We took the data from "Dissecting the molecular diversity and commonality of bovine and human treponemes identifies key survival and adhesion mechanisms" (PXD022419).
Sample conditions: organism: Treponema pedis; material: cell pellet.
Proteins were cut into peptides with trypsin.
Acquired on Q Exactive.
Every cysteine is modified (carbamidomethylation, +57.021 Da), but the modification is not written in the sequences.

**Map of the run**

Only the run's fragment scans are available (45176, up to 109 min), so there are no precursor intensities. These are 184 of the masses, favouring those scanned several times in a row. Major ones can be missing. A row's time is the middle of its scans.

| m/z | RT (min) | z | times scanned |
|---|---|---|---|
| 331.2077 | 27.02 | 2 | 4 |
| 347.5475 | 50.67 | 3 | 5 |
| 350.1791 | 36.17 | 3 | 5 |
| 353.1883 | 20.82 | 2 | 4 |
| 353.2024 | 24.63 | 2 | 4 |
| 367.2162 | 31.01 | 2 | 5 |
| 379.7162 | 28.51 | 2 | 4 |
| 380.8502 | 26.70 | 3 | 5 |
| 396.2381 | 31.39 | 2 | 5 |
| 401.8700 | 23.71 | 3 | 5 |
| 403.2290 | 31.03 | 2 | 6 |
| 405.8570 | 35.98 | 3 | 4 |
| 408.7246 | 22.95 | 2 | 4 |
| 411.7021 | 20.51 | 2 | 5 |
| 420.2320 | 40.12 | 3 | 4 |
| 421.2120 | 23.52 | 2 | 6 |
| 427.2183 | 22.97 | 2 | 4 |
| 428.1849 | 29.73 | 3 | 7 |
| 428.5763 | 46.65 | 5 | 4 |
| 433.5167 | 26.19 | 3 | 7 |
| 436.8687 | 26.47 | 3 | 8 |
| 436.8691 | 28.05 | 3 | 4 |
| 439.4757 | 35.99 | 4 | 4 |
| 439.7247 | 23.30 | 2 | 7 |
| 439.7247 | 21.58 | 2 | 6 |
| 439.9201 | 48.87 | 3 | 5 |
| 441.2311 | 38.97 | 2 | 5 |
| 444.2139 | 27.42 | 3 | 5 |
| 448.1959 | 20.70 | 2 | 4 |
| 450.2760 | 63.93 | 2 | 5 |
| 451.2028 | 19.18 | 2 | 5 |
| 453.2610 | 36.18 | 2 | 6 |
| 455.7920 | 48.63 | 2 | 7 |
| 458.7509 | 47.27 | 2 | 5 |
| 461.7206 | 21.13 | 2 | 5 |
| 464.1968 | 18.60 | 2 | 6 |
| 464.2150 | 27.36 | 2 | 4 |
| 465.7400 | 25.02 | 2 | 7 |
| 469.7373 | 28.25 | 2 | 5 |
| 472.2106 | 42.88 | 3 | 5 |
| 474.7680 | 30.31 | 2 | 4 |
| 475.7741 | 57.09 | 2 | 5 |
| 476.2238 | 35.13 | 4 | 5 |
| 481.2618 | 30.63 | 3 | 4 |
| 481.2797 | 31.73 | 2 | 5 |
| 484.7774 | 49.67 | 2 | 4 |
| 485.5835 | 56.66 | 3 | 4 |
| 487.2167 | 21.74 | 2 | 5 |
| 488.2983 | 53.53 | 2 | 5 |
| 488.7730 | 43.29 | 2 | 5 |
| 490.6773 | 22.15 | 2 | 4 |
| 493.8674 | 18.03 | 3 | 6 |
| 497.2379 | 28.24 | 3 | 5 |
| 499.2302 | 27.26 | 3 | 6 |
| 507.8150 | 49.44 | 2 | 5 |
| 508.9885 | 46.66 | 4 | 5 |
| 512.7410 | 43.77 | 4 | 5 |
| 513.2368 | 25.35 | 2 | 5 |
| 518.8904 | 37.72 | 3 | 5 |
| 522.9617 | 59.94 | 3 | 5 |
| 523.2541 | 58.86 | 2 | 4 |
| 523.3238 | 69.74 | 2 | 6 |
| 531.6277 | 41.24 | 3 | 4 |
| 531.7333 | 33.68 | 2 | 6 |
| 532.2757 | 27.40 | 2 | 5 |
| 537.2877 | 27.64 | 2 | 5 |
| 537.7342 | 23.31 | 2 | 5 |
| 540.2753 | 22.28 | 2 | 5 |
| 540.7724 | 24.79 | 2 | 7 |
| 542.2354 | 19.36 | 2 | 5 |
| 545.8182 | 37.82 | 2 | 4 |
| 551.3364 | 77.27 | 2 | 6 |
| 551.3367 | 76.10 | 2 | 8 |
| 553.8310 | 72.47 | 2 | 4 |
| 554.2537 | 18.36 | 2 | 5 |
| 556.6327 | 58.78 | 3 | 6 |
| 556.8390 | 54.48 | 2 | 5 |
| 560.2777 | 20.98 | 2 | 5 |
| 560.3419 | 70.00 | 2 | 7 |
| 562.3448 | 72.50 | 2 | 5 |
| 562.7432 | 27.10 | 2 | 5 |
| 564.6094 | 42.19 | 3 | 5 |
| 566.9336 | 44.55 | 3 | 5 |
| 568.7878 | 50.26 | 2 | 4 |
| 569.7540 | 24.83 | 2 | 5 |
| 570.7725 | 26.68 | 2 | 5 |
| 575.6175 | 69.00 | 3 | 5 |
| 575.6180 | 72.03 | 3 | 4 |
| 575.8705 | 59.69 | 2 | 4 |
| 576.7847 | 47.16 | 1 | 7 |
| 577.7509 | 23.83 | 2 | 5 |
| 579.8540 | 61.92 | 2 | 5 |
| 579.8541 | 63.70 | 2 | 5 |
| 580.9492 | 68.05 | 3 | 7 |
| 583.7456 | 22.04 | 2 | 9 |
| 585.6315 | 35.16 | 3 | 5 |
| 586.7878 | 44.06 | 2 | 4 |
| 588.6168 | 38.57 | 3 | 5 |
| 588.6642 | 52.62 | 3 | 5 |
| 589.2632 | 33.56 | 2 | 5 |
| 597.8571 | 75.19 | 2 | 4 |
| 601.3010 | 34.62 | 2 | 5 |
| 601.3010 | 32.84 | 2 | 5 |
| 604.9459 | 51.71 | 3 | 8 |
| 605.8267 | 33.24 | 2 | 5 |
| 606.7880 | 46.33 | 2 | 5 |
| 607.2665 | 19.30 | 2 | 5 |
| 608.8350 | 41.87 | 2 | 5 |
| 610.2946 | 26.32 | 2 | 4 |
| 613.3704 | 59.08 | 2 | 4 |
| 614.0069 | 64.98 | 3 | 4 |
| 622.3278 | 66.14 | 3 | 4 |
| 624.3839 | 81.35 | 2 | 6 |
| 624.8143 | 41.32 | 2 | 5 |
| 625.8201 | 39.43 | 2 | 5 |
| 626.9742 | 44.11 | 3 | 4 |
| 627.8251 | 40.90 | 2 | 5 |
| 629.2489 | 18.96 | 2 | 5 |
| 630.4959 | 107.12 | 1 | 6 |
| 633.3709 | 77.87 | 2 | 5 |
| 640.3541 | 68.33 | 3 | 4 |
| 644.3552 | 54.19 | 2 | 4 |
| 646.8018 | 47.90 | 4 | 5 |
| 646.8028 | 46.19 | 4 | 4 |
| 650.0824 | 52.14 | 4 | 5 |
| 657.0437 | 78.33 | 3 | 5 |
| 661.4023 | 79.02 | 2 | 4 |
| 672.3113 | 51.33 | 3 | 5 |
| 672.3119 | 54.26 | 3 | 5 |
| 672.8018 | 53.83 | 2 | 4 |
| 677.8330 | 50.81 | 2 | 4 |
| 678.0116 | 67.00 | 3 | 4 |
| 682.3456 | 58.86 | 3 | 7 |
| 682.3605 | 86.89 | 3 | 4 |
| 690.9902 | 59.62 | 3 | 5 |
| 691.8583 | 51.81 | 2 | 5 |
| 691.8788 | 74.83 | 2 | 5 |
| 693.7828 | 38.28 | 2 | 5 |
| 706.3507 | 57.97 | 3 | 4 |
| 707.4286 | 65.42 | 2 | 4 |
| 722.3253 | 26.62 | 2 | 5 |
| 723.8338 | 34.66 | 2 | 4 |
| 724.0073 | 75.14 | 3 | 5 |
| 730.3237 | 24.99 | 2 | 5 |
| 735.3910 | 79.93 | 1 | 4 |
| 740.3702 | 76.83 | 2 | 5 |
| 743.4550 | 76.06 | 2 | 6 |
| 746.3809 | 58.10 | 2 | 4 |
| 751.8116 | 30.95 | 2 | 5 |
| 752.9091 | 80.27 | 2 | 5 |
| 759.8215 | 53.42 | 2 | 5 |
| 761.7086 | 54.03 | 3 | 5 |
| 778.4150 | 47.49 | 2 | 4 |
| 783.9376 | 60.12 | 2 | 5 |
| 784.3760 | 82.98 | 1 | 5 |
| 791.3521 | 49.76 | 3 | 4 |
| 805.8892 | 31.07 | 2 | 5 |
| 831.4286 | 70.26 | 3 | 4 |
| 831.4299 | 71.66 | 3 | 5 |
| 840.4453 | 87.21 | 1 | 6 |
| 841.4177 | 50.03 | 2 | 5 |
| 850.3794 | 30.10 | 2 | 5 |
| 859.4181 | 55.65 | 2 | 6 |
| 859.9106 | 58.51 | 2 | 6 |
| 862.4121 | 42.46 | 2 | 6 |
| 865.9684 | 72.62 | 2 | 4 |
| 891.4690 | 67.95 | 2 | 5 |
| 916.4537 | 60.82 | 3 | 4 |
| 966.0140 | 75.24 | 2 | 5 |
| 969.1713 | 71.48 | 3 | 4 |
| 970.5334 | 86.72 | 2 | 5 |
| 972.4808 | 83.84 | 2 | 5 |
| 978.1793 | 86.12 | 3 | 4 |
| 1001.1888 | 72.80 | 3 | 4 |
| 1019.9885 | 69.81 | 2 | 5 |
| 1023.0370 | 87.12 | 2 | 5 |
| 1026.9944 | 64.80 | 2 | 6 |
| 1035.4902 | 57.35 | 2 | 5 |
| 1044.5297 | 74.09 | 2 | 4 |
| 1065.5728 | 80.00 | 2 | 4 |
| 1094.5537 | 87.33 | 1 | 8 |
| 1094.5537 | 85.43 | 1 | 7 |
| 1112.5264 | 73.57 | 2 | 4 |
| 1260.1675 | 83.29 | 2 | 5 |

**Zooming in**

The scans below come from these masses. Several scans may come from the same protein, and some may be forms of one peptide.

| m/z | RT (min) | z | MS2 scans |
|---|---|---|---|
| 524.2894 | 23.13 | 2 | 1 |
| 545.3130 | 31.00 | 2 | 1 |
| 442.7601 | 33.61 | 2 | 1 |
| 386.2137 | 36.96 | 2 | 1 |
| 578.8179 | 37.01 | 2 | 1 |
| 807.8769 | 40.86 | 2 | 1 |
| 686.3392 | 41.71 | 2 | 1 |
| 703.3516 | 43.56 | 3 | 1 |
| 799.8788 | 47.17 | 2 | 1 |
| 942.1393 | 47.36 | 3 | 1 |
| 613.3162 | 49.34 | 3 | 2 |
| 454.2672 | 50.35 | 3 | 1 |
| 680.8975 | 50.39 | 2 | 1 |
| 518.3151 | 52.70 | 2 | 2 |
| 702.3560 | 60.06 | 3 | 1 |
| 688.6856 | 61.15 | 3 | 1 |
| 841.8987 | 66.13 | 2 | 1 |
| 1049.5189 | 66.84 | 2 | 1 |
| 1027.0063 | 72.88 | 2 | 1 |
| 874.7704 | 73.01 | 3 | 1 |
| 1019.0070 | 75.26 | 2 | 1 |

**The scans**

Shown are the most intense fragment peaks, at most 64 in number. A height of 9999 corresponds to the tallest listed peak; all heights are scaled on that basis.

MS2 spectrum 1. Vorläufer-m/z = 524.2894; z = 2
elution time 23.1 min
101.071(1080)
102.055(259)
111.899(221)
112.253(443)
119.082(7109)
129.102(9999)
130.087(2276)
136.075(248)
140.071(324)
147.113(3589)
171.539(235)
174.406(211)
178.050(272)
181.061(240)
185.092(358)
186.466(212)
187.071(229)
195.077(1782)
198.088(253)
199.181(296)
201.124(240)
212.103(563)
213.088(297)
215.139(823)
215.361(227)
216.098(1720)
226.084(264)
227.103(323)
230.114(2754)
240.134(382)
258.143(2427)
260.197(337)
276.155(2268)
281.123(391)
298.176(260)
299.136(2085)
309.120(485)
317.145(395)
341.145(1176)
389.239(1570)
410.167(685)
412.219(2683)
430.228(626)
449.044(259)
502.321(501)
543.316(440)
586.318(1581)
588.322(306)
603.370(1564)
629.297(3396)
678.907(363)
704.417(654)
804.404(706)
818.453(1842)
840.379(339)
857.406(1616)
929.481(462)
Interpretation: TQNTTLIEK (99%)
Interpreted peaks:
m/z 129.102: y1-H2O
m/z 147.113: y1
m/z 230.114: b2
m/z 258.143: y2-H2O
m/z 130.087: y1-NH3
m/z 276.155: y2
m/z 299.136: int(NTT-H2O)
m/z 818.453: y7
m/z 389.239: y3
m/z 603.370: y5
m/z 101.071: Q immonium
m/z 704.417: y6
m/z 430.228: int(NTTL)
m/z 212.103: b2-H2O
m/z 502.321: y4
m/z 929.481: y8-NH3
m/z 317.145: int(NTT)
m/z 213.088: b2-NH3
m/z 102.055: E immonium

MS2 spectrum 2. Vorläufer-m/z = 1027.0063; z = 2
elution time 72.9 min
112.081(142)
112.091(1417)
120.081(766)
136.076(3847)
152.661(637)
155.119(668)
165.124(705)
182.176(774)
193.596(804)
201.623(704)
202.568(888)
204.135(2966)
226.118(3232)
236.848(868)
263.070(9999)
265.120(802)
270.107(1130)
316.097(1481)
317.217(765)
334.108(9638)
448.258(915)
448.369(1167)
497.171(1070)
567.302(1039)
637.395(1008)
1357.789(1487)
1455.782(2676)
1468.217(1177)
Interpretation: M(ox)DAYTPQLLDEGLAAMIGK (90%)
Interpreted peaks:
m/z 263.070: b2
m/z 334.108: b3
m/z 136.076: Y immonium
m/z 226.118: int(PQ)
m/z 204.135: y2
m/z 1455.782: y14
m/z 316.097: b3-H2O
m/z 270.107: b3-CH4SO
m/z 497.171: b4
m/z 448.258: y4
m/z 265.120: int(YT)
m/z 317.217: y3

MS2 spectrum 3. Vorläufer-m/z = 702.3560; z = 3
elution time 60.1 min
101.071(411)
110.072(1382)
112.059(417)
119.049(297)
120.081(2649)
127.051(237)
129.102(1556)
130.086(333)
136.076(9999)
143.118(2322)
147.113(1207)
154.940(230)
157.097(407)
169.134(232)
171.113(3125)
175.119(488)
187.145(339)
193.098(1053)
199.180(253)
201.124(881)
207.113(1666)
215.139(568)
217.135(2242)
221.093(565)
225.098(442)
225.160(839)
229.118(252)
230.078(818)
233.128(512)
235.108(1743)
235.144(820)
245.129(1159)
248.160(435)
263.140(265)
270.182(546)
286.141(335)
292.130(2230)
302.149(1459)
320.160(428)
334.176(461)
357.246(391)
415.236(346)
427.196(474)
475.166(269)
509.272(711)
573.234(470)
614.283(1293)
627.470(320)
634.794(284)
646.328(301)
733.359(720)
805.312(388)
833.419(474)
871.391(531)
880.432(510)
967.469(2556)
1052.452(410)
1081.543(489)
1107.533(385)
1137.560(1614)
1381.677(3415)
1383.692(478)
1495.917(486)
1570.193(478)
Interpretation: IGVYAGYPFGISFSHNFTK (99%)
Interpreted peaks:
m/z 136.076: Y immonium
m/z 1381.677: y12
m/z 171.113: b2
m/z 120.081: F immonium
m/z 967.469: y8
m/z 143.118: a2
m/z 217.135: int(PF-CO)
m/z 292.130: int(YAG)
m/z 235.108: int(YA)
m/z 207.113: int(YA-CO)
m/z 1137.560: y10
m/z 129.102: y1-H2O
m/z 302.149: int(PFG)
m/z 110.072: H immonium
m/z 147.113: y1
m/z 245.129: int(PF)
m/z 193.098: int(GY-CO)
m/z 201.124: int(IS)
m/z 235.144: int(VY-CO)
m/z 733.359: y6
m/z 509.272: y4
m/z 221.093: int(GY)
m/z 270.182: b3
m/z 880.432: y7
m/z 334.176: int(VYA)
m/z 225.098: int(SH)
m/z 248.160: y2
m/z 320.160: int(GVY)
m/z 157.097: int(GV)
m/z 415.236: b4-H2O
m/z 130.086: y1-NH3
m/z 646.328: y5
m/z 263.140: int(VY)

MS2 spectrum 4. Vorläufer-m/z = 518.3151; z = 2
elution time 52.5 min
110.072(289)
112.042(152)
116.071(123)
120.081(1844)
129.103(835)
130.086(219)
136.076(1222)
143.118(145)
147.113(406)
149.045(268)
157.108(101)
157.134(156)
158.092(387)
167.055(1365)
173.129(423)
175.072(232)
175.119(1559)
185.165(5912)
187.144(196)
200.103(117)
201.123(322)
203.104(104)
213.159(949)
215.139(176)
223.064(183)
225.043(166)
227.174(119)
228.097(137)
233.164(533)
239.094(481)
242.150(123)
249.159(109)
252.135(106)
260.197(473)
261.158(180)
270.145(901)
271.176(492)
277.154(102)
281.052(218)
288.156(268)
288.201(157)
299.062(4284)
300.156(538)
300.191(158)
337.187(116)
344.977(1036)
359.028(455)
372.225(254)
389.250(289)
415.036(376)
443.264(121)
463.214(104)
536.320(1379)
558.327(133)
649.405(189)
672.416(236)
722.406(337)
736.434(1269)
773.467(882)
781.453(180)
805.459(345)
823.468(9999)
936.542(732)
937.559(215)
Interpretation: VISSLFTLR (99%)
Interpreted peaks:
m/z 823.468: y7
m/z 185.165: a2
m/z 120.081: F immonium
m/z 175.119: y1
m/z 536.320: y4
m/z 736.434: y6
m/z 213.159: b2
m/z 270.145: int(ISS-H2O)
m/z 936.542: y8
m/z 233.164: int(LF-CO)
m/z 271.176: y2-NH3
m/z 173.129: int(IS-CO)
m/z 158.092: y1-NH3
m/z 805.459: y7-H2O
m/z 201.123: int(IS)
m/z 389.250: y3
m/z 288.156: int(ISS)
m/z 372.225: y3-NH3
m/z 175.072: int(SS)
m/z 187.144: int(TL-CO)
m/z 649.405: y5
m/z 261.158: int(LF)
m/z 215.139: int(TL)
m/z 300.191: b3
m/z 288.201: y2
m/z 157.108: y1-H2O

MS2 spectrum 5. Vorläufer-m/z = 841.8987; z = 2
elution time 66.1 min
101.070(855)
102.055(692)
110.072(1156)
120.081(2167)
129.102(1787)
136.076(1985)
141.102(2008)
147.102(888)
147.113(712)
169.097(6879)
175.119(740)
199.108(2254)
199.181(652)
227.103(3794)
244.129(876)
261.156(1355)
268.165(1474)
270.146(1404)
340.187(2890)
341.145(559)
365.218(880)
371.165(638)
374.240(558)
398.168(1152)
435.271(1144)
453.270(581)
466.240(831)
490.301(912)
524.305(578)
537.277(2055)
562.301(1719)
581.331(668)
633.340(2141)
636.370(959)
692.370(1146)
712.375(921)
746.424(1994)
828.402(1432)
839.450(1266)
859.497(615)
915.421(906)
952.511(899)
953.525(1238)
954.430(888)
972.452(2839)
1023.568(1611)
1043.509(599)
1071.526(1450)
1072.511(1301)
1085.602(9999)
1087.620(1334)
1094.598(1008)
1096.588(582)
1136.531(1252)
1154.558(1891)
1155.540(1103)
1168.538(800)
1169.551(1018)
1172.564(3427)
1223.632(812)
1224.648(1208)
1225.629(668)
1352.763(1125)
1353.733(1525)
Interpretation: ETQGVYSFGAMFFAK (60%)
Interpreted peaks:
m/z 120.081: F immonium
m/z 136.076: Y immonium
m/z 129.102: y1-H2O
m/z 398.168: b4-H2O
m/z 1169.551: y10 M+1
m/z 365.218: y3
m/z 101.070: Q immonium
m/z 1168.538: y10
m/z 147.113: y1
m/z 102.055: a1
m/z 341.145: b3-H2O
Likely also present: LNTHASGFSGVTPAVPEILAGMLNK (3+, m/z 842.11): y2 261.156, y3 374.240, b4 466.240, b5 537.277, y5 562.301, y6 633.340, y7 746.424, b8 828.402, b10 972.452, b11 1071.526, y10 1085.602, b12 1172.564, y13 1352.763

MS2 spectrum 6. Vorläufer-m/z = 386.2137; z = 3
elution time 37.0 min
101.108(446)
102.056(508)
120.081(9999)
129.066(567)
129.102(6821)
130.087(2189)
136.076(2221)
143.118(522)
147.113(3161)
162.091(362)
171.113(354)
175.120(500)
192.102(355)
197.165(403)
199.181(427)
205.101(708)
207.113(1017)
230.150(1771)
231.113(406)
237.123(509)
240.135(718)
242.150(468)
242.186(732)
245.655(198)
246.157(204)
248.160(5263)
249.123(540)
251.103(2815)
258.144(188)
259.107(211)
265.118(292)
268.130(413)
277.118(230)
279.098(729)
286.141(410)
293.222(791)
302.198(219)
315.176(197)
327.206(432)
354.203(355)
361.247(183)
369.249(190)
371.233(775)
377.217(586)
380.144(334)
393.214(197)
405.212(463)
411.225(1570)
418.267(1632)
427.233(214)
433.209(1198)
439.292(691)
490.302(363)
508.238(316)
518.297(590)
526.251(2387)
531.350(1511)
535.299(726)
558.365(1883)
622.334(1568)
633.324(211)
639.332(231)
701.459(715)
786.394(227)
Interpretation: LKEFLDYTK (99%)
Interpreted peaks:
m/z 120.081: F immonium
m/z 129.102: y1-H2O
m/z 248.160: y2
m/z 147.113: y1
m/z 251.103: int(DY-CO)
m/z 526.251: y4
m/z 136.076: Y immonium
m/z 130.087: y1-NH3
m/z 230.150: y2-H2O
m/z 411.225: y3
m/z 371.233: b3
m/z 242.186: b2
m/z 279.098: int(DY)
m/z 240.135: int(KE-H2O)
m/z 518.297: b4
m/z 249.123: int(EF-CO)
m/z 237.123: int(YT-CO)
m/z 102.056: E immonium
m/z 405.212: int(KEF)
m/z 101.108: K immonium
m/z 490.302: a4
m/z 354.203: b3-NH3
m/z 380.144: int(DYT)
m/z 508.238: y4-H2O
m/z 265.118: int(YT)
m/z 639.332: y5
m/z 277.118: int(EF)
m/z 259.107: int(EF-H2O)
m/z 393.214: y3-H2O
m/z 258.144: int(KE)
Likely also present: AGLIGLTK (2+, m/z 386.75): b2 129.066, b3 242.150, y3 361.247, y4 418.267, y5 531.350, y7 701.459

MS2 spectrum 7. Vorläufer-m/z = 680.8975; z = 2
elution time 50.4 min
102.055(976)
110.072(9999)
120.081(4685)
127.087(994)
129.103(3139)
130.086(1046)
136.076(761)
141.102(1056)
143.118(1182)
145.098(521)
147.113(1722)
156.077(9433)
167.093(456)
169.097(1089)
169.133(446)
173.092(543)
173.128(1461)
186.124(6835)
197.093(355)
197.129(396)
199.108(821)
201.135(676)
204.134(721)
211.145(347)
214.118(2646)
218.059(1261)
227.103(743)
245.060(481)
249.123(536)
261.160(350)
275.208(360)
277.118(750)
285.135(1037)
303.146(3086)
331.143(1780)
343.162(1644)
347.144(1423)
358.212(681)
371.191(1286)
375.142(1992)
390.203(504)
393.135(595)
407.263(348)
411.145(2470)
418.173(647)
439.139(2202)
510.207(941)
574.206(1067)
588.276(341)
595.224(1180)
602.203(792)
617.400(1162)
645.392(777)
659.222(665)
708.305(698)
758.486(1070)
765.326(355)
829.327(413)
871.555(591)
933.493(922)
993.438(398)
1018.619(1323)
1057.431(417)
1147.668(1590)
Interpretation: NVEFILEQLKK (99%)
Interpreted peaks:
m/z 186.124: a2
m/z 120.081: F immonium
m/z 129.103: y1-H2O
m/z 214.118: b2
m/z 147.113: y1
m/z 343.162: b3
m/z 1147.668: y9
m/z 1018.619: y8
m/z 371.191: int(LEQ)
m/z 758.486: y6
m/z 130.086: y1-NH3
m/z 102.055: E immonium
m/z 645.392: y5
m/z 871.555: y7
m/z 390.203: int(EFI)
m/z 275.208: y2
m/z 197.093: b2-NH3

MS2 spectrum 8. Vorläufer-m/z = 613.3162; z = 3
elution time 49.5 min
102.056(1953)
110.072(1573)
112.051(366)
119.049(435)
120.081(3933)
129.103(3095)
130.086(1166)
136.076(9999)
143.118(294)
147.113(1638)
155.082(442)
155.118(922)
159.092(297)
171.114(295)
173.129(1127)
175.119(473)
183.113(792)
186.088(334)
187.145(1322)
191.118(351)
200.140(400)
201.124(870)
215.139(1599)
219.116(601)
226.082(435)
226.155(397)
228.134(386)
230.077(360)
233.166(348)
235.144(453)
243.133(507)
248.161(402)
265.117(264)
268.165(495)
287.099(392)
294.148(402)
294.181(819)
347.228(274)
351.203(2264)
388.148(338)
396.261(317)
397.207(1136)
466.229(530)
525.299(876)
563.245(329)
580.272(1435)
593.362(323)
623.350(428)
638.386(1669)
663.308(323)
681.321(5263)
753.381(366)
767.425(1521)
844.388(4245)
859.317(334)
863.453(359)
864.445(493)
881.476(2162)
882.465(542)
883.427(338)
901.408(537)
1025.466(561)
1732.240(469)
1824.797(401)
Interpretation: KPGIELENLYTNDGFK (99%)
Interpreted peaks:
m/z 136.076: Y immonium
m/z 681.321: y6
m/z 844.388: y7
m/z 120.081: F immonium
m/z 129.103: y1-H2O
m/z 351.203: y3
m/z 881.476: b8
m/z 102.056: E immonium
m/z 638.386: b6
m/z 147.113: y1
m/z 215.139: int(IE-CO)
m/z 767.425: b7
m/z 580.272: y5
m/z 130.086: y1-NH3
m/z 397.207: int(PGIE)
m/z 525.299: b5
m/z 294.181: y2
m/z 466.229: y4
m/z 243.133: int(IE)
m/z 268.165: int(PGI)
m/z 864.445: b8-NH3
m/z 155.082: int(PG)
m/z 200.140: int(NL-CO)
m/z 226.155: b2
m/z 287.099: int(NDG)
m/z 228.134: int(NL)
m/z 230.077: int(ND)
m/z 388.148: int(TNDG)
m/z 563.245: y5-NH3
m/z 663.308: y6-H2O
m/z 396.261: b4
m/z 171.114: int(GI)
m/z 143.118: int(GI-CO)
m/z 265.117: int(YT)

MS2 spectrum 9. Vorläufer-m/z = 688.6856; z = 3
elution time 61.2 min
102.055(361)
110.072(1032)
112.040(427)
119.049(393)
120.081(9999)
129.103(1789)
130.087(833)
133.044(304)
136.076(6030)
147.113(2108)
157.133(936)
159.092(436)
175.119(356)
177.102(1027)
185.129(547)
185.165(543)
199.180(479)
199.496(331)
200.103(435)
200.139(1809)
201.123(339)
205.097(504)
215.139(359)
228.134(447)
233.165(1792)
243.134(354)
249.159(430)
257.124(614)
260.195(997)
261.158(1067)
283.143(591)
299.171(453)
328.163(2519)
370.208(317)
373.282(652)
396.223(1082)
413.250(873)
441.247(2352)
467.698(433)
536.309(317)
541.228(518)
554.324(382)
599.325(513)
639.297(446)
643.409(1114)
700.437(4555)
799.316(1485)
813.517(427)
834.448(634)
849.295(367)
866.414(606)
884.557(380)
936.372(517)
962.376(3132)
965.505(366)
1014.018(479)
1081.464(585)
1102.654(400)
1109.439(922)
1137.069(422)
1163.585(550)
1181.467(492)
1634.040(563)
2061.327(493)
Interpretation: IMEHGACYFAAIGGAAALIK (99%)
Interpreted peaks:
m/z 120.081: F immonium
m/z 136.076: Y immonium
m/z 700.437: y8
m/z 962.376: b8
m/z 147.113: y1
m/z 129.103: y1-H2O
m/z 799.316: b7
m/z 643.409: y7
m/z 110.072: H immonium
m/z 260.195: y2
m/z 157.133: int(AI-CO)
m/z 1109.439: b9
m/z 130.087: y1-NH3
m/z 373.282: y3
m/z 257.124: int(GGAA)
m/z 185.129: int(AI)
m/z 299.171: int(AIGG)
m/z 228.134: int(IGG)
m/z 639.297: b6
m/z 200.103: int(GAA)
m/z 813.517: y9
m/z 1102.654: y12
m/z 884.557: y10
m/z 102.055: E immonium
m/z 133.044: C(cam) immonium

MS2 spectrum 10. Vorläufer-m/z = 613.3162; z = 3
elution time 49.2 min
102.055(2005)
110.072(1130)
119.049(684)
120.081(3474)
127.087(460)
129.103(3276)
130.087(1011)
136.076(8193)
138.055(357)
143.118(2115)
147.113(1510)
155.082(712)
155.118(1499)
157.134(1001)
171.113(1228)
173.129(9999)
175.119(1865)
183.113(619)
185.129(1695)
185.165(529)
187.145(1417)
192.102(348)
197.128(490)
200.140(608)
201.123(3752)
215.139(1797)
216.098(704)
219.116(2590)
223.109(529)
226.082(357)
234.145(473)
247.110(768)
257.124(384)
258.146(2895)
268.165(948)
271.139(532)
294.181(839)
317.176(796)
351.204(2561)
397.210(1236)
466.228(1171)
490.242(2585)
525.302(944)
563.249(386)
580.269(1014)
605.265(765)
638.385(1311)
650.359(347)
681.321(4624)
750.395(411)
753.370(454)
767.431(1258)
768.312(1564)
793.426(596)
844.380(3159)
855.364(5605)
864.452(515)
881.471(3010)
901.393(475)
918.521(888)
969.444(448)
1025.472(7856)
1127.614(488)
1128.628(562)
Same precursor as scan 8 and at about the same time. Recurring here: scan 8's b8, y1, y2, y3, y4, y5, y6 and y7.
Interpretation: KPGIELENLYTNDGFK (99%)
Interpreted peaks:
m/z 136.076: Y immonium
m/z 681.321: y6
m/z 120.081: F immonium
m/z 129.103: y1-H2O
m/z 844.380: y7
m/z 881.471: b8
m/z 351.204: y3
m/z 102.055: E immonium
m/z 147.113: y1
m/z 638.385: b6
m/z 767.431: b7
m/z 397.210: int(PGIE)
m/z 466.228: y4
m/z 580.269: y5
m/z 130.087: y1-NH3
m/z 268.165: int(PGI)
m/z 525.302: b5
m/z 294.181: y2
m/z 864.452: b8-NH3
m/z 750.395: b7-NH3
m/z 563.249: y5-NH3

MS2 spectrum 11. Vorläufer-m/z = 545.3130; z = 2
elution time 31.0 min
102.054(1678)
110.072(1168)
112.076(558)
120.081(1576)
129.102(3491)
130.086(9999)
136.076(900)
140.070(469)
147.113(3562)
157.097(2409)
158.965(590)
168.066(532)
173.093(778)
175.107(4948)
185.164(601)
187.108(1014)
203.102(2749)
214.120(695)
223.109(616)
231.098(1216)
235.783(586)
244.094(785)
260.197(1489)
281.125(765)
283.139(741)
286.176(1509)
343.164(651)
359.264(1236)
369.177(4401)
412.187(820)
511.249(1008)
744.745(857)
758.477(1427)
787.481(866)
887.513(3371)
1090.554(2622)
Interpretation: TTENVSVVIK (99%)
Interpreted peaks:
m/z 130.086: y1-NH3
m/z 175.107: a2
m/z 147.113: y1
m/z 129.102: y1-H2O
m/z 887.513: y8
m/z 203.102: b2
m/z 102.054: E immonium
m/z 286.176: int(VSV)
m/z 260.197: y2
m/z 758.477: y7
m/z 359.264: y3
m/z 231.098: int(TE)
m/z 187.108: int(VS)
m/z 244.094: int(EN)
m/z 214.120: int(NV)

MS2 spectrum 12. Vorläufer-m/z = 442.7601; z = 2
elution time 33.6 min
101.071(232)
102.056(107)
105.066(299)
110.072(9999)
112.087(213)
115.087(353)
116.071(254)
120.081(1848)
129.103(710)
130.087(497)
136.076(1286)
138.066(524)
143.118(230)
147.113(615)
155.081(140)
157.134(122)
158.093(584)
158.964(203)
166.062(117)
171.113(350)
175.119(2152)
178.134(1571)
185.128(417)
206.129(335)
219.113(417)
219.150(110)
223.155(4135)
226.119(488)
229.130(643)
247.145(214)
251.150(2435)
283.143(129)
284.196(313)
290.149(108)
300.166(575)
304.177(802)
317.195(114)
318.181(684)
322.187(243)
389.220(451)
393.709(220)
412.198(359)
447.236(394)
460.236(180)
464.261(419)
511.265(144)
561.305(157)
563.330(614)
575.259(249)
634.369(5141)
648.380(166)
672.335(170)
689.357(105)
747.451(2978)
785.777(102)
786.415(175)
Interpretation: HLAVFAAR (99%)
Interpreted peaks:
m/z 110.072: H immonium
m/z 634.369: y6
m/z 223.155: a2
m/z 747.451: y7
m/z 251.150: b2
m/z 175.119: y1
m/z 120.081: F immonium
m/z 304.177: b3-H2O
m/z 318.181: int(AVF)
m/z 229.130: y2-NH3
m/z 563.330: y5
m/z 158.093: y1-NH3
m/z 300.166: y3-NH3
m/z 389.220: int(AVFA)
m/z 464.261: y4
m/z 185.128: int(LA)
m/z 219.113: int(FA)
m/z 447.236: y4-NH3
m/z 171.113: int(AV)
m/z 284.196: int(LAV)
m/z 322.187: b3
m/z 143.118: int(AV-CO)
m/z 247.145: int(VF)
m/z 112.087: R-NH3 immonium
m/z 157.134: int(LA-CO)
m/z 317.195: y3
m/z 219.150: int(VF-CO)
m/z 290.149: int(FAA)
Likely also present: VPQWVEK (2+, m/z 443.25): y1 147.113, b4 511.265, y4 561.305, y5 689.357, y6 786.415

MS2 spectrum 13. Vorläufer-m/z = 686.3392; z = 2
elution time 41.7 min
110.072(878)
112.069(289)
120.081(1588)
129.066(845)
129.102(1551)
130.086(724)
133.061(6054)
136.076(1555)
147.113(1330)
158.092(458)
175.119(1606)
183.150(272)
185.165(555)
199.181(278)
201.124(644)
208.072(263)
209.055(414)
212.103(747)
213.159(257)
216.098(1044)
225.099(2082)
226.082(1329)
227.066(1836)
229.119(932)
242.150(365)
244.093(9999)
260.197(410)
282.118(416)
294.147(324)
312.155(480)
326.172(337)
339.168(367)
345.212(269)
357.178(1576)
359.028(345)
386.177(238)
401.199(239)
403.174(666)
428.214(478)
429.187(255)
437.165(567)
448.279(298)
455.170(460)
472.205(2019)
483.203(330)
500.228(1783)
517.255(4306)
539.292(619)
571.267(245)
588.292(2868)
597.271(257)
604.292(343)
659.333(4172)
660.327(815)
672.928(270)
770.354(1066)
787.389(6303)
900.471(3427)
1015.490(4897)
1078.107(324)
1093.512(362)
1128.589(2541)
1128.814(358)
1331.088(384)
Interpretation: DQLDIQAAPNMR (99%)
Interpreted peaks:
m/z 244.093: b2
m/z 787.389: y7
m/z 1015.490: y9
m/z 517.255: y4
m/z 659.333: y6
m/z 900.471: y8
m/z 588.292: y5
m/z 1128.589: y10
m/z 472.205: b4
m/z 227.066: b2-NH3
m/z 500.228: y4-NH3
m/z 175.119: y1
m/z 357.178: b3
m/z 226.082: b2-H2O
m/z 770.354: y7-NH3
m/z 216.098: a2
m/z 229.119: int(LD)
m/z 212.103: int(PN)
m/z 403.174: y3-NH3
m/z 201.124: int(LD-CO)
m/z 428.214: int(DIQA)
m/z 158.092: y1-NH3
m/z 339.168: b3-H2O
m/z 242.150: int(QL)
m/z 571.267: y5-NH3

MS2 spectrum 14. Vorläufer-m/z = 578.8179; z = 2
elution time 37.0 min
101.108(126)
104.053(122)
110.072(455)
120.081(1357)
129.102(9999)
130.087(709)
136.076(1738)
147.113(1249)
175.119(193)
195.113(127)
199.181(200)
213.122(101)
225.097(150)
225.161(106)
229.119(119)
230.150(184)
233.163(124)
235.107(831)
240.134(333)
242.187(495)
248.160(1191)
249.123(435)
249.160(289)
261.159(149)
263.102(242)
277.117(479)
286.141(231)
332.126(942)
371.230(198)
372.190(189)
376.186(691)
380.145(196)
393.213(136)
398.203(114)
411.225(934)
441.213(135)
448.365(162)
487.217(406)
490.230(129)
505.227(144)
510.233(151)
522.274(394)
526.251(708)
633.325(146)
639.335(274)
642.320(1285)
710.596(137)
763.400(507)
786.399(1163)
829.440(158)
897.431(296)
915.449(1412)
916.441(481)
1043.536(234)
The same neutral mass as scan 6, at another charge and at about the same time. Recurring here: that scan's b2, b3, y1, y2, y3, y4 and y5.
Interpretation: LKEFLDYTK (99%)
Interpreted peaks:
m/z 129.102: y1-H2O
m/z 136.076: Y immonium
m/z 915.449: y7
m/z 120.081: F immonium
m/z 147.113: y1
m/z 248.160: y2
m/z 786.399: y6
m/z 411.225: y3
m/z 130.087: y1-NH3
m/z 526.251: y4
m/z 376.186: int(FLD)
m/z 242.187: b2
m/z 522.274: y8(2+)
m/z 897.431: y7-H2O
m/z 639.335: y5
m/z 1043.536: y8
m/z 371.230: b3
m/z 380.145: int(DYT)
m/z 230.150: y2-H2O
m/z 505.227: int(EFLD)
m/z 393.213: y3-H2O
m/z 101.108: K immonium
m/z 225.161: b2-NH3

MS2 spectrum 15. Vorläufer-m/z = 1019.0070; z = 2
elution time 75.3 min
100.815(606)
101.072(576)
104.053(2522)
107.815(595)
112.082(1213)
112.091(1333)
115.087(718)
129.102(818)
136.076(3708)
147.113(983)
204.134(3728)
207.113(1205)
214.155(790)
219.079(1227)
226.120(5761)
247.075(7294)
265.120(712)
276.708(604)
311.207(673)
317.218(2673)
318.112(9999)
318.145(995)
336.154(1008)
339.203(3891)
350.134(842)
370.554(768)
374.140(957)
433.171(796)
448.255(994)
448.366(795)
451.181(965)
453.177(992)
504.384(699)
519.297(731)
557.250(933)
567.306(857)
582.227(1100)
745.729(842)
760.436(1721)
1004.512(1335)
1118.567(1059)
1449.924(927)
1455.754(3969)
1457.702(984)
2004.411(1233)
Relative to scan 2, the neutral mass is about 16.00 Da lighter. The peaks in common include scan 2's y2, y3 and y4. Moved by the same mass: scan 2's b2 to 247.075, b3 to 318.112.
Interpretation: MDAYTPQLLDEGLAAMIGK (99%)
Interpreted peaks:
m/z 318.112: b3
m/z 247.075: b2
m/z 226.120: int(PQ)
m/z 339.203: int(PQL)
m/z 204.134: y2
m/z 136.076: Y immonium
m/z 317.218: y3
m/z 104.053: M immonium
m/z 760.436: y8
m/z 1004.512: y10
m/z 219.079: a2
m/z 582.227: b5
m/z 336.154: int(AYT)
m/z 318.145: int(AYT-H2O)
m/z 448.255: y4
m/z 147.113: y1
m/z 451.181: int(DAYT)
m/z 350.134: int(DAY)
m/z 129.102: y1-H2O
m/z 519.297: y5
m/z 265.120: int(YT)
m/z 101.072: Q immonium

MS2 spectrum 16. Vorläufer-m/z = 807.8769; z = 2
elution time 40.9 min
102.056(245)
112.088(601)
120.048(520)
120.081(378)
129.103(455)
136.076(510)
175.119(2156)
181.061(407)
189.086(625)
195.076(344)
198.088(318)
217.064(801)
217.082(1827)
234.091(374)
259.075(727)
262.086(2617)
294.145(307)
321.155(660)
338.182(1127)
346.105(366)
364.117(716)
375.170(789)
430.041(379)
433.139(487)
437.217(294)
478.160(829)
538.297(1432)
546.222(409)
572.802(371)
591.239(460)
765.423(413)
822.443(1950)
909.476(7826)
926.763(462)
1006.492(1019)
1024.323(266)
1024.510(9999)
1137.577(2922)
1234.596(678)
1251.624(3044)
Interpretation: SEM(ox)NIDSGNLSLYR (99%)
Interpreted peaks:
m/z 1024.510: y9
m/z 909.476: y8
m/z 1251.624: y11
m/z 1137.577: y10
m/z 262.086: int(M(ox)N)
m/z 175.119: y1
m/z 822.443: y7
m/z 217.082: b2
m/z 538.297: y4
m/z 338.182: y2
m/z 1006.492: y9-H2O
m/z 478.160: b4
m/z 375.170: int(M(ox)NI)
m/z 364.117: b3
m/z 1234.596: y11-NH3
m/z 321.155: y2-NH3
m/z 189.086: a2
m/z 112.088: R-NH3 immonium
m/z 136.076: Y immonium
m/z 591.239: b5
m/z 765.423: y6
m/z 234.091: int(M(ox)N-CO)
m/z 346.105: b3-H2O
m/z 102.056: E immonium

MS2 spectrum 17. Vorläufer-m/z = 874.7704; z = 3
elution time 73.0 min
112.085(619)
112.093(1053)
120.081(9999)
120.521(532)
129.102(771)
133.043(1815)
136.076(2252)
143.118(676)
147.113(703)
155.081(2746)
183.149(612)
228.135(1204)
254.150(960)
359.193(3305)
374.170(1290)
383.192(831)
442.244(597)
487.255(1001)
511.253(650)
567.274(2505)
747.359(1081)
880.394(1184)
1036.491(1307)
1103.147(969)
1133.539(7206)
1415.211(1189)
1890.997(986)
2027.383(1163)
Interpretation: GAVCPFEIGAGIGLFPGVEQTYPDK (90%)
Interpreted peaks:
m/z 120.081: F immonium
m/z 1133.539: y10
m/z 359.193: y3
m/z 155.081: int(PG)
m/z 567.274: y10(2+)
m/z 136.076: Y immonium
m/z 133.043: C(cam) immonium
m/z 1036.491: y9
m/z 374.170: int(PFE)
m/z 228.135: b3
m/z 880.394: y7
m/z 487.255: int(PFEI)
m/z 254.150: int(PGV)
m/z 383.192: int(PGVE)
m/z 129.102: y1-H2O
m/z 147.113: y1
m/z 511.253: int(PGVEQ)

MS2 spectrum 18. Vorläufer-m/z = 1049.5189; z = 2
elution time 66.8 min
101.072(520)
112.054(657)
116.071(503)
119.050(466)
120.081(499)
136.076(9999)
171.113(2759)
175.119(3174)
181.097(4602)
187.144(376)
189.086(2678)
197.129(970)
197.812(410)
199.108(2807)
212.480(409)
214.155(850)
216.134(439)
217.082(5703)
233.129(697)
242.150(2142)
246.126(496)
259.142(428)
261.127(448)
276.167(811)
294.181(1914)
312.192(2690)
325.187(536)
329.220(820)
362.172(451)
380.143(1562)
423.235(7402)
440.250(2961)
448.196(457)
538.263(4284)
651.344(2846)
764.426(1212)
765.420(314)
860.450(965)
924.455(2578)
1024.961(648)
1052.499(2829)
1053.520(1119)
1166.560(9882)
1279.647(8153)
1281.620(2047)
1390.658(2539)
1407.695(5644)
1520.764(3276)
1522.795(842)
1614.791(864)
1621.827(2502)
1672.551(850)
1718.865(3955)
Interpretation: SEYPTLQLNQCILDFTR (99%)
Interpreted peaks:
m/z 136.076: Y immonium
m/z 1166.560: y9
m/z 1279.647: y10
m/z 423.235: y3
m/z 217.082: b2
m/z 1407.695: y11
m/z 181.097: int(PT-H2O)
m/z 538.263: y4
m/z 1718.865: y14
m/z 1520.764: y12
m/z 175.119: y1
m/z 440.250: int(PTLQ)
m/z 651.344: y5
m/z 1052.499: y8
m/z 199.108: int(PT)
m/z 171.113: int(PT-CO)
m/z 312.192: int(PTL)
m/z 189.086: a2
m/z 924.455: y7
m/z 1390.658: y11-NH3
m/z 1621.827: y13
m/z 242.150: int(LQ)
m/z 294.181: int(PTL-H2O)
m/z 380.143: b3
m/z 764.426: y6
m/z 214.155: int(LQ-CO)
m/z 276.167: y2
m/z 101.072: Q immonium
m/z 120.081: F immonium
m/z 362.172: int(YPT)
m/z 259.142: y2-NH3

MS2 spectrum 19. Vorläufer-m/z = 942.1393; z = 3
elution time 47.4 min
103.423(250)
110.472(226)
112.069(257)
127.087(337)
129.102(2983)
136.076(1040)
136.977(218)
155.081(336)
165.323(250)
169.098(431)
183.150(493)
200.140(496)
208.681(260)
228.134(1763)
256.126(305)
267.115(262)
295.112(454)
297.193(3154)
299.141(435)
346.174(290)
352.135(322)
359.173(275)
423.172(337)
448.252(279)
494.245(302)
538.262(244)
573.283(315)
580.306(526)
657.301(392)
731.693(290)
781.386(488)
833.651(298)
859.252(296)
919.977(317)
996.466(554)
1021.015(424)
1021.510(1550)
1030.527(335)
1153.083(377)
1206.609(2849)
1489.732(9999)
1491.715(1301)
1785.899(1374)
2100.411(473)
Interpretation: GAVMYYVGPTPAKPGEPIGSAGPTTSYR (90%)
Interpreted peaks:
m/z 1489.732: b15
m/z 297.193: int(PAK)
m/z 1206.609: y12
m/z 228.134: b3
m/z 1785.899: y18
m/z 136.076: Y immonium
m/z 996.466: y10
m/z 580.306: int(PAKPGE)
m/z 200.140: a3
m/z 781.386: y7
m/z 295.112: int(MY)
m/z 169.098: int(PA)
m/z 1021.015: y21(2+)
m/z 127.087: int(GP-CO)
m/z 155.081: int(GP)
m/z 256.126: int(GPT)
m/z 359.173: b4
m/z 267.115: int(MY-CO)

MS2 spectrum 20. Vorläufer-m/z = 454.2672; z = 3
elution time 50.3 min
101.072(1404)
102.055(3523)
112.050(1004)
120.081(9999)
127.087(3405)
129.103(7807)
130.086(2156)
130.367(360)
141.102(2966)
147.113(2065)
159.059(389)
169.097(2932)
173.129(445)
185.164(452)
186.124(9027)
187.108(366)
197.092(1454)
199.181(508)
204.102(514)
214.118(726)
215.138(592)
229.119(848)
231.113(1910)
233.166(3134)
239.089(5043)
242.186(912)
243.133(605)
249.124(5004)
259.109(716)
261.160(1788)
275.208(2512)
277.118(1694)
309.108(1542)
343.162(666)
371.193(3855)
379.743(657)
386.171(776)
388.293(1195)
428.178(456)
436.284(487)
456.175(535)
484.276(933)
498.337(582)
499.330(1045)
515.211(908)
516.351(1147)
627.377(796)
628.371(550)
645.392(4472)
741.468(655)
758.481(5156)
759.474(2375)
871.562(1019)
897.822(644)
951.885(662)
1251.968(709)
Same neutral mass as scan 7, in a different charge state and at about the same time. Shared peaks include that scan's b2, b3, y1, y2, y5, y6 and y7.
Interpretation: NVEFILEQLKK (99%)
Interpreted peaks:
m/z 120.081: F immonium
m/z 186.124: a2
m/z 129.103: y1-H2O
m/z 758.481: y6
m/z 249.124: int(EF-CO)
m/z 645.392: y5
m/z 371.193: int(LEQ)
m/z 102.055: E immonium
m/z 233.166: int(FI-CO)
m/z 275.208: y2
m/z 130.086: y1-NH3
m/z 147.113: y1
m/z 261.160: int(FI)
m/z 277.118: int(EF)
m/z 197.092: b2-NH3
m/z 101.072: Q immonium
m/z 388.293: y3
m/z 516.351: y4
m/z 499.330: y4-NH3
m/z 871.562: y7
m/z 484.276: int(ILEQ)
m/z 242.186: int(LK)
m/z 229.119: int(VE)
m/z 627.377: y5-H2O
m/z 214.118: b2
m/z 259.109: int(EF-H2O)
m/z 343.162: b3
m/z 379.743: y6(2+)
m/z 243.133: int(LE)
m/z 215.138: int(LE-CO)
m/z 498.337: y4-H2O
m/z 628.371: y5-NH3
m/z 436.284: y7(2+)

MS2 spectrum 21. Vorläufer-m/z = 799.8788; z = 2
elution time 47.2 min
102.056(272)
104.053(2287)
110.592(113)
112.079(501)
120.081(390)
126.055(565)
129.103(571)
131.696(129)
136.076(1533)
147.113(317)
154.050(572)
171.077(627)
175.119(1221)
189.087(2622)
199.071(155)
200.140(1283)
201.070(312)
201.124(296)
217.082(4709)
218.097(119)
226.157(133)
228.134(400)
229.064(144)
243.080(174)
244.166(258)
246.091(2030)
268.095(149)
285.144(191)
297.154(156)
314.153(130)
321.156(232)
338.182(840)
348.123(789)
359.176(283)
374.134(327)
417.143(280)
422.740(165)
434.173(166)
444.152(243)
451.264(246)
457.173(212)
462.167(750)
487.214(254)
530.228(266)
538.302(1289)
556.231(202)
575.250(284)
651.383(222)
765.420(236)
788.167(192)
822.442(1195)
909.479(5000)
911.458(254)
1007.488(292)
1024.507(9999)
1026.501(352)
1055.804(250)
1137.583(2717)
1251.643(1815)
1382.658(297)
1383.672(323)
Relative to scan 16, this peptide measures about 16.00 Da lighter. The peaks in common include that scan's y2, y4, y6, y7, y8, y9, y10 and y11. Moved by the same mass: scan 16's b3 to 348.123, b4 to 462.167, b5 to 575.250.
Interpretation: SEMNIDSGNLSLYR (99%)
Interpreted peaks:
m/z 1024.507: y9
m/z 909.479: y8
m/z 217.082: b2
m/z 1137.583: y10
m/z 189.087: a2
m/z 104.053: M immonium
m/z 246.091: int(MN)
m/z 1251.643: y11
m/z 136.076: Y immonium
m/z 538.302: y4
m/z 200.140: int(NI-CO)
m/z 175.119: y1
m/z 822.442: y7
m/z 338.182: y2
m/z 348.123: b3
m/z 462.167: b4
m/z 228.134: int(NI)
m/z 374.134: int(DSGN)
m/z 1383.672: y12 M+1
m/z 1382.658: y12
m/z 201.124: int(LS)
m/z 1007.488: y9-NH3
m/z 575.250: b5
m/z 359.176: int(MNI)
m/z 102.056: E immonium
m/z 451.264: y3
m/z 444.152: b4-H2O
m/z 765.420: y6
m/z 321.156: y2-NH3
m/z 651.383: y5
m/z 434.173: a4
m/z 199.071: b2-H2O
m/z 218.097: int(MN-CO)

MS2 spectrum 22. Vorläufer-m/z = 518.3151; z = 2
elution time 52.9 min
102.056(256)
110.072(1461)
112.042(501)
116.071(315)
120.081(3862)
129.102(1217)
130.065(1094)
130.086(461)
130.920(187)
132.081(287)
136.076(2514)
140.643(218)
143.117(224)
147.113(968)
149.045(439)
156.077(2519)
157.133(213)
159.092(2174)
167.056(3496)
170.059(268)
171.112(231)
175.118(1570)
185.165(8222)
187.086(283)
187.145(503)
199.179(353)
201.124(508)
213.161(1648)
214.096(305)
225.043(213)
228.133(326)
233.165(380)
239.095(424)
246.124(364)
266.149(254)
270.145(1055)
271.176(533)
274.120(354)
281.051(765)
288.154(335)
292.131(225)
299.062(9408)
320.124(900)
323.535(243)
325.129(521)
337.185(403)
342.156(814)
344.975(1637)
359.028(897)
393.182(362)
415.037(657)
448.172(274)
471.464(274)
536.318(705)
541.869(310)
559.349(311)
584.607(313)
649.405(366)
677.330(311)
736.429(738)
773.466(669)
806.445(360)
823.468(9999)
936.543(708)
The same precursor as scan 4 and at about the same time. The peaks in common include that scan's b2, y1, y4, y5, y6, y7 and y8.
Interpretation: VISSLFTLR (99%)
Interpreted peaks:
m/z 823.468: y7
m/z 185.165: a2
m/z 120.081: F immonium
m/z 213.161: b2
m/z 175.118: y1
m/z 270.145: int(ISS-H2O)
m/z 736.429: y6
m/z 936.543: y8
m/z 536.318: y4
m/z 271.176: y2-NH3
m/z 649.405: y5
m/z 806.445: y7-NH3
m/z 288.154: int(ISS)

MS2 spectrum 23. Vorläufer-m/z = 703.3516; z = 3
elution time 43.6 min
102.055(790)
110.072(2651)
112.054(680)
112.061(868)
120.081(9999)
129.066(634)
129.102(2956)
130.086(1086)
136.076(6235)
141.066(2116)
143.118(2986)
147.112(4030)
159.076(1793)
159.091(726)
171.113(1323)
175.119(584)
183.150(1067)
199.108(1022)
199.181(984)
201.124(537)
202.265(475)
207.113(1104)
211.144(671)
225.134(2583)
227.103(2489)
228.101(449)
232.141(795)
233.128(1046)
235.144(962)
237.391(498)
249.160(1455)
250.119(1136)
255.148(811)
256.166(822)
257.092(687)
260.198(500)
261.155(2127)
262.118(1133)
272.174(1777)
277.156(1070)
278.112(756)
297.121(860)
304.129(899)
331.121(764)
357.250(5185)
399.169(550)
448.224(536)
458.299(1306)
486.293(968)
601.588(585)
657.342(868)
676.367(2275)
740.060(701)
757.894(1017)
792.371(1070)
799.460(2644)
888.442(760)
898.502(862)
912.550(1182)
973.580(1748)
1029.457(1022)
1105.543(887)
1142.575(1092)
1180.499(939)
Interpretation: GTSSFNYSGASHLNLNTPLK (99%)
Interpreted peaks:
m/z 120.081: F immonium
m/z 136.076: Y immonium
m/z 357.250: y3
m/z 147.112: y1
m/z 129.102: y1-H2O
m/z 110.072: H immonium
m/z 799.460: y7
m/z 676.367: y13(2+)
m/z 141.066: b2-H2O
m/z 159.076: b2
m/z 171.113: int(TP-CO)
m/z 458.299: y4
m/z 912.550: y8
m/z 250.119: int(NY-CO)
m/z 262.118: int(FN)
m/z 130.086: y1-NH3
m/z 183.150: int(PL-CO)
m/z 199.108: int(TP)
m/z 757.894: y14(2+)
m/z 888.442: y16(2+)
m/z 278.112: int(NY)
m/z 211.144: int(PL)
m/z 129.066: int(GA)
m/z 260.198: y2
m/z 228.101: b3-H2O

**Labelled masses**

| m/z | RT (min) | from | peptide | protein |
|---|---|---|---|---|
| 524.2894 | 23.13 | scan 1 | TQNTTLIEK | TldD/PmbA (S5ZPV5) |
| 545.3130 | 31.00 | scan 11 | TTENVSVVIK | TldD/PmbA (S5ZPV5) |
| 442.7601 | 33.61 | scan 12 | HLAVFAAR | Outer membrane protein beta-barrel domain-containing protein (S5ZRD7) |
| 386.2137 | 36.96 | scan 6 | LKEFLDYTK | TldD/PmbA (S5ZPV5) |
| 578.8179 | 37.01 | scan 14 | LKEFLDYTK | TldD/PmbA (S5ZPV5) |
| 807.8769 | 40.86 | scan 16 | SEM(ox)NIDSGNLSLYR | TldD/PmbA (S5ZPV5) |
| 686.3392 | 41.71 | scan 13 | DQLDIQAAPNMR | Outer membrane protein beta-barrel domain-containing protein (S5ZRD7) |
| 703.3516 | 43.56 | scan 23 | GTSSFNYSGASHLNLNTPLK | TldD/PmbA (S5ZPV5) |
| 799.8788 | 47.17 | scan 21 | SEMNIDSGNLSLYR | TldD/PmbA (S5ZPV5) |
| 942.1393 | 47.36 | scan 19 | GAVMYYVGPTPAKPGEPIGSAGPTTSYR | Fumarate hydratase (S5ZPG6) |
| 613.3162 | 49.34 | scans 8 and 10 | KPGIELENLYTNDGFK | TldD/PmbA (S5ZPV5) |
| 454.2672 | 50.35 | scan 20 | NVEFILEQLKK | TldD/PmbA (S5ZPV5) |
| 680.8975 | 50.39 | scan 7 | NVEFILEQLKK | TldD/PmbA (S5ZPV5) |
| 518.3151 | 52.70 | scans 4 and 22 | VISSLFTLR | TldD/PmbA (S5ZPV5) |
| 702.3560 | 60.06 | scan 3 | IGVYAGYPFGISFSHNFTK | Outer membrane protein beta-barrel domain-containing protein (S5ZRD7) |
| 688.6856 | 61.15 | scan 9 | IMEHGACYFAAIGGAAALIK | Fumarate hydratase (S5ZPG6) |
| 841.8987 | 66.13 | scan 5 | ETQGVYSFGAMFFAK (uncertain) | TldD/PmbA (S5ZPV5), if the peptide is right |
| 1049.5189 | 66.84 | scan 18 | SEYPTLQLNQCILDFTR | TldD/PmbA (S5ZPV5) |
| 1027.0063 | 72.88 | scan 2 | M(ox)DAYTPQLLDEGLAAMIGK | Fumarate hydratase (S5ZPG6) |
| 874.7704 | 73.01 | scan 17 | GAVCPFEIGAGIGLFPGVEQTYPDK | Outer membrane protein beta-barrel domain-containing protein (S5ZRD7) |
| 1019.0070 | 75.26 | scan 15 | MDAYTPQLLDEGLAAMIGK | Fumarate hydratase (S5ZPG6) |

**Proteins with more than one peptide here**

- Scans 1, 4, 6, 7, 8, 10, 11, 14, 16, 18, 20, 21, 22 and 23: 9 peptides of TldD/PmbA (TPE_2188, S5ZPV5, Treponema pedis). These scans cover residues 9-19, 35-58, 125-150, 183-202, 270-278 and 283-307 of its 434 residues. Scan 5 may belong here too.
- Scans 2, 9, 15 and 19: 3 peptides of Fumarate hydratase (TPE_2043, S5ZPG6, Treponema pedis). These scans cover residues 58-104 and 115-134 of its 186 residues.
- Scans 3, 12, 13 and 17: 4 peptides of Outer membrane protein beta-barrel domain-containing protein (TPE_2800, S5ZRD7, Treponema pedis). These scans cover residues 36-54, 56-67, 98-122 and 170-177 of its 186 residues.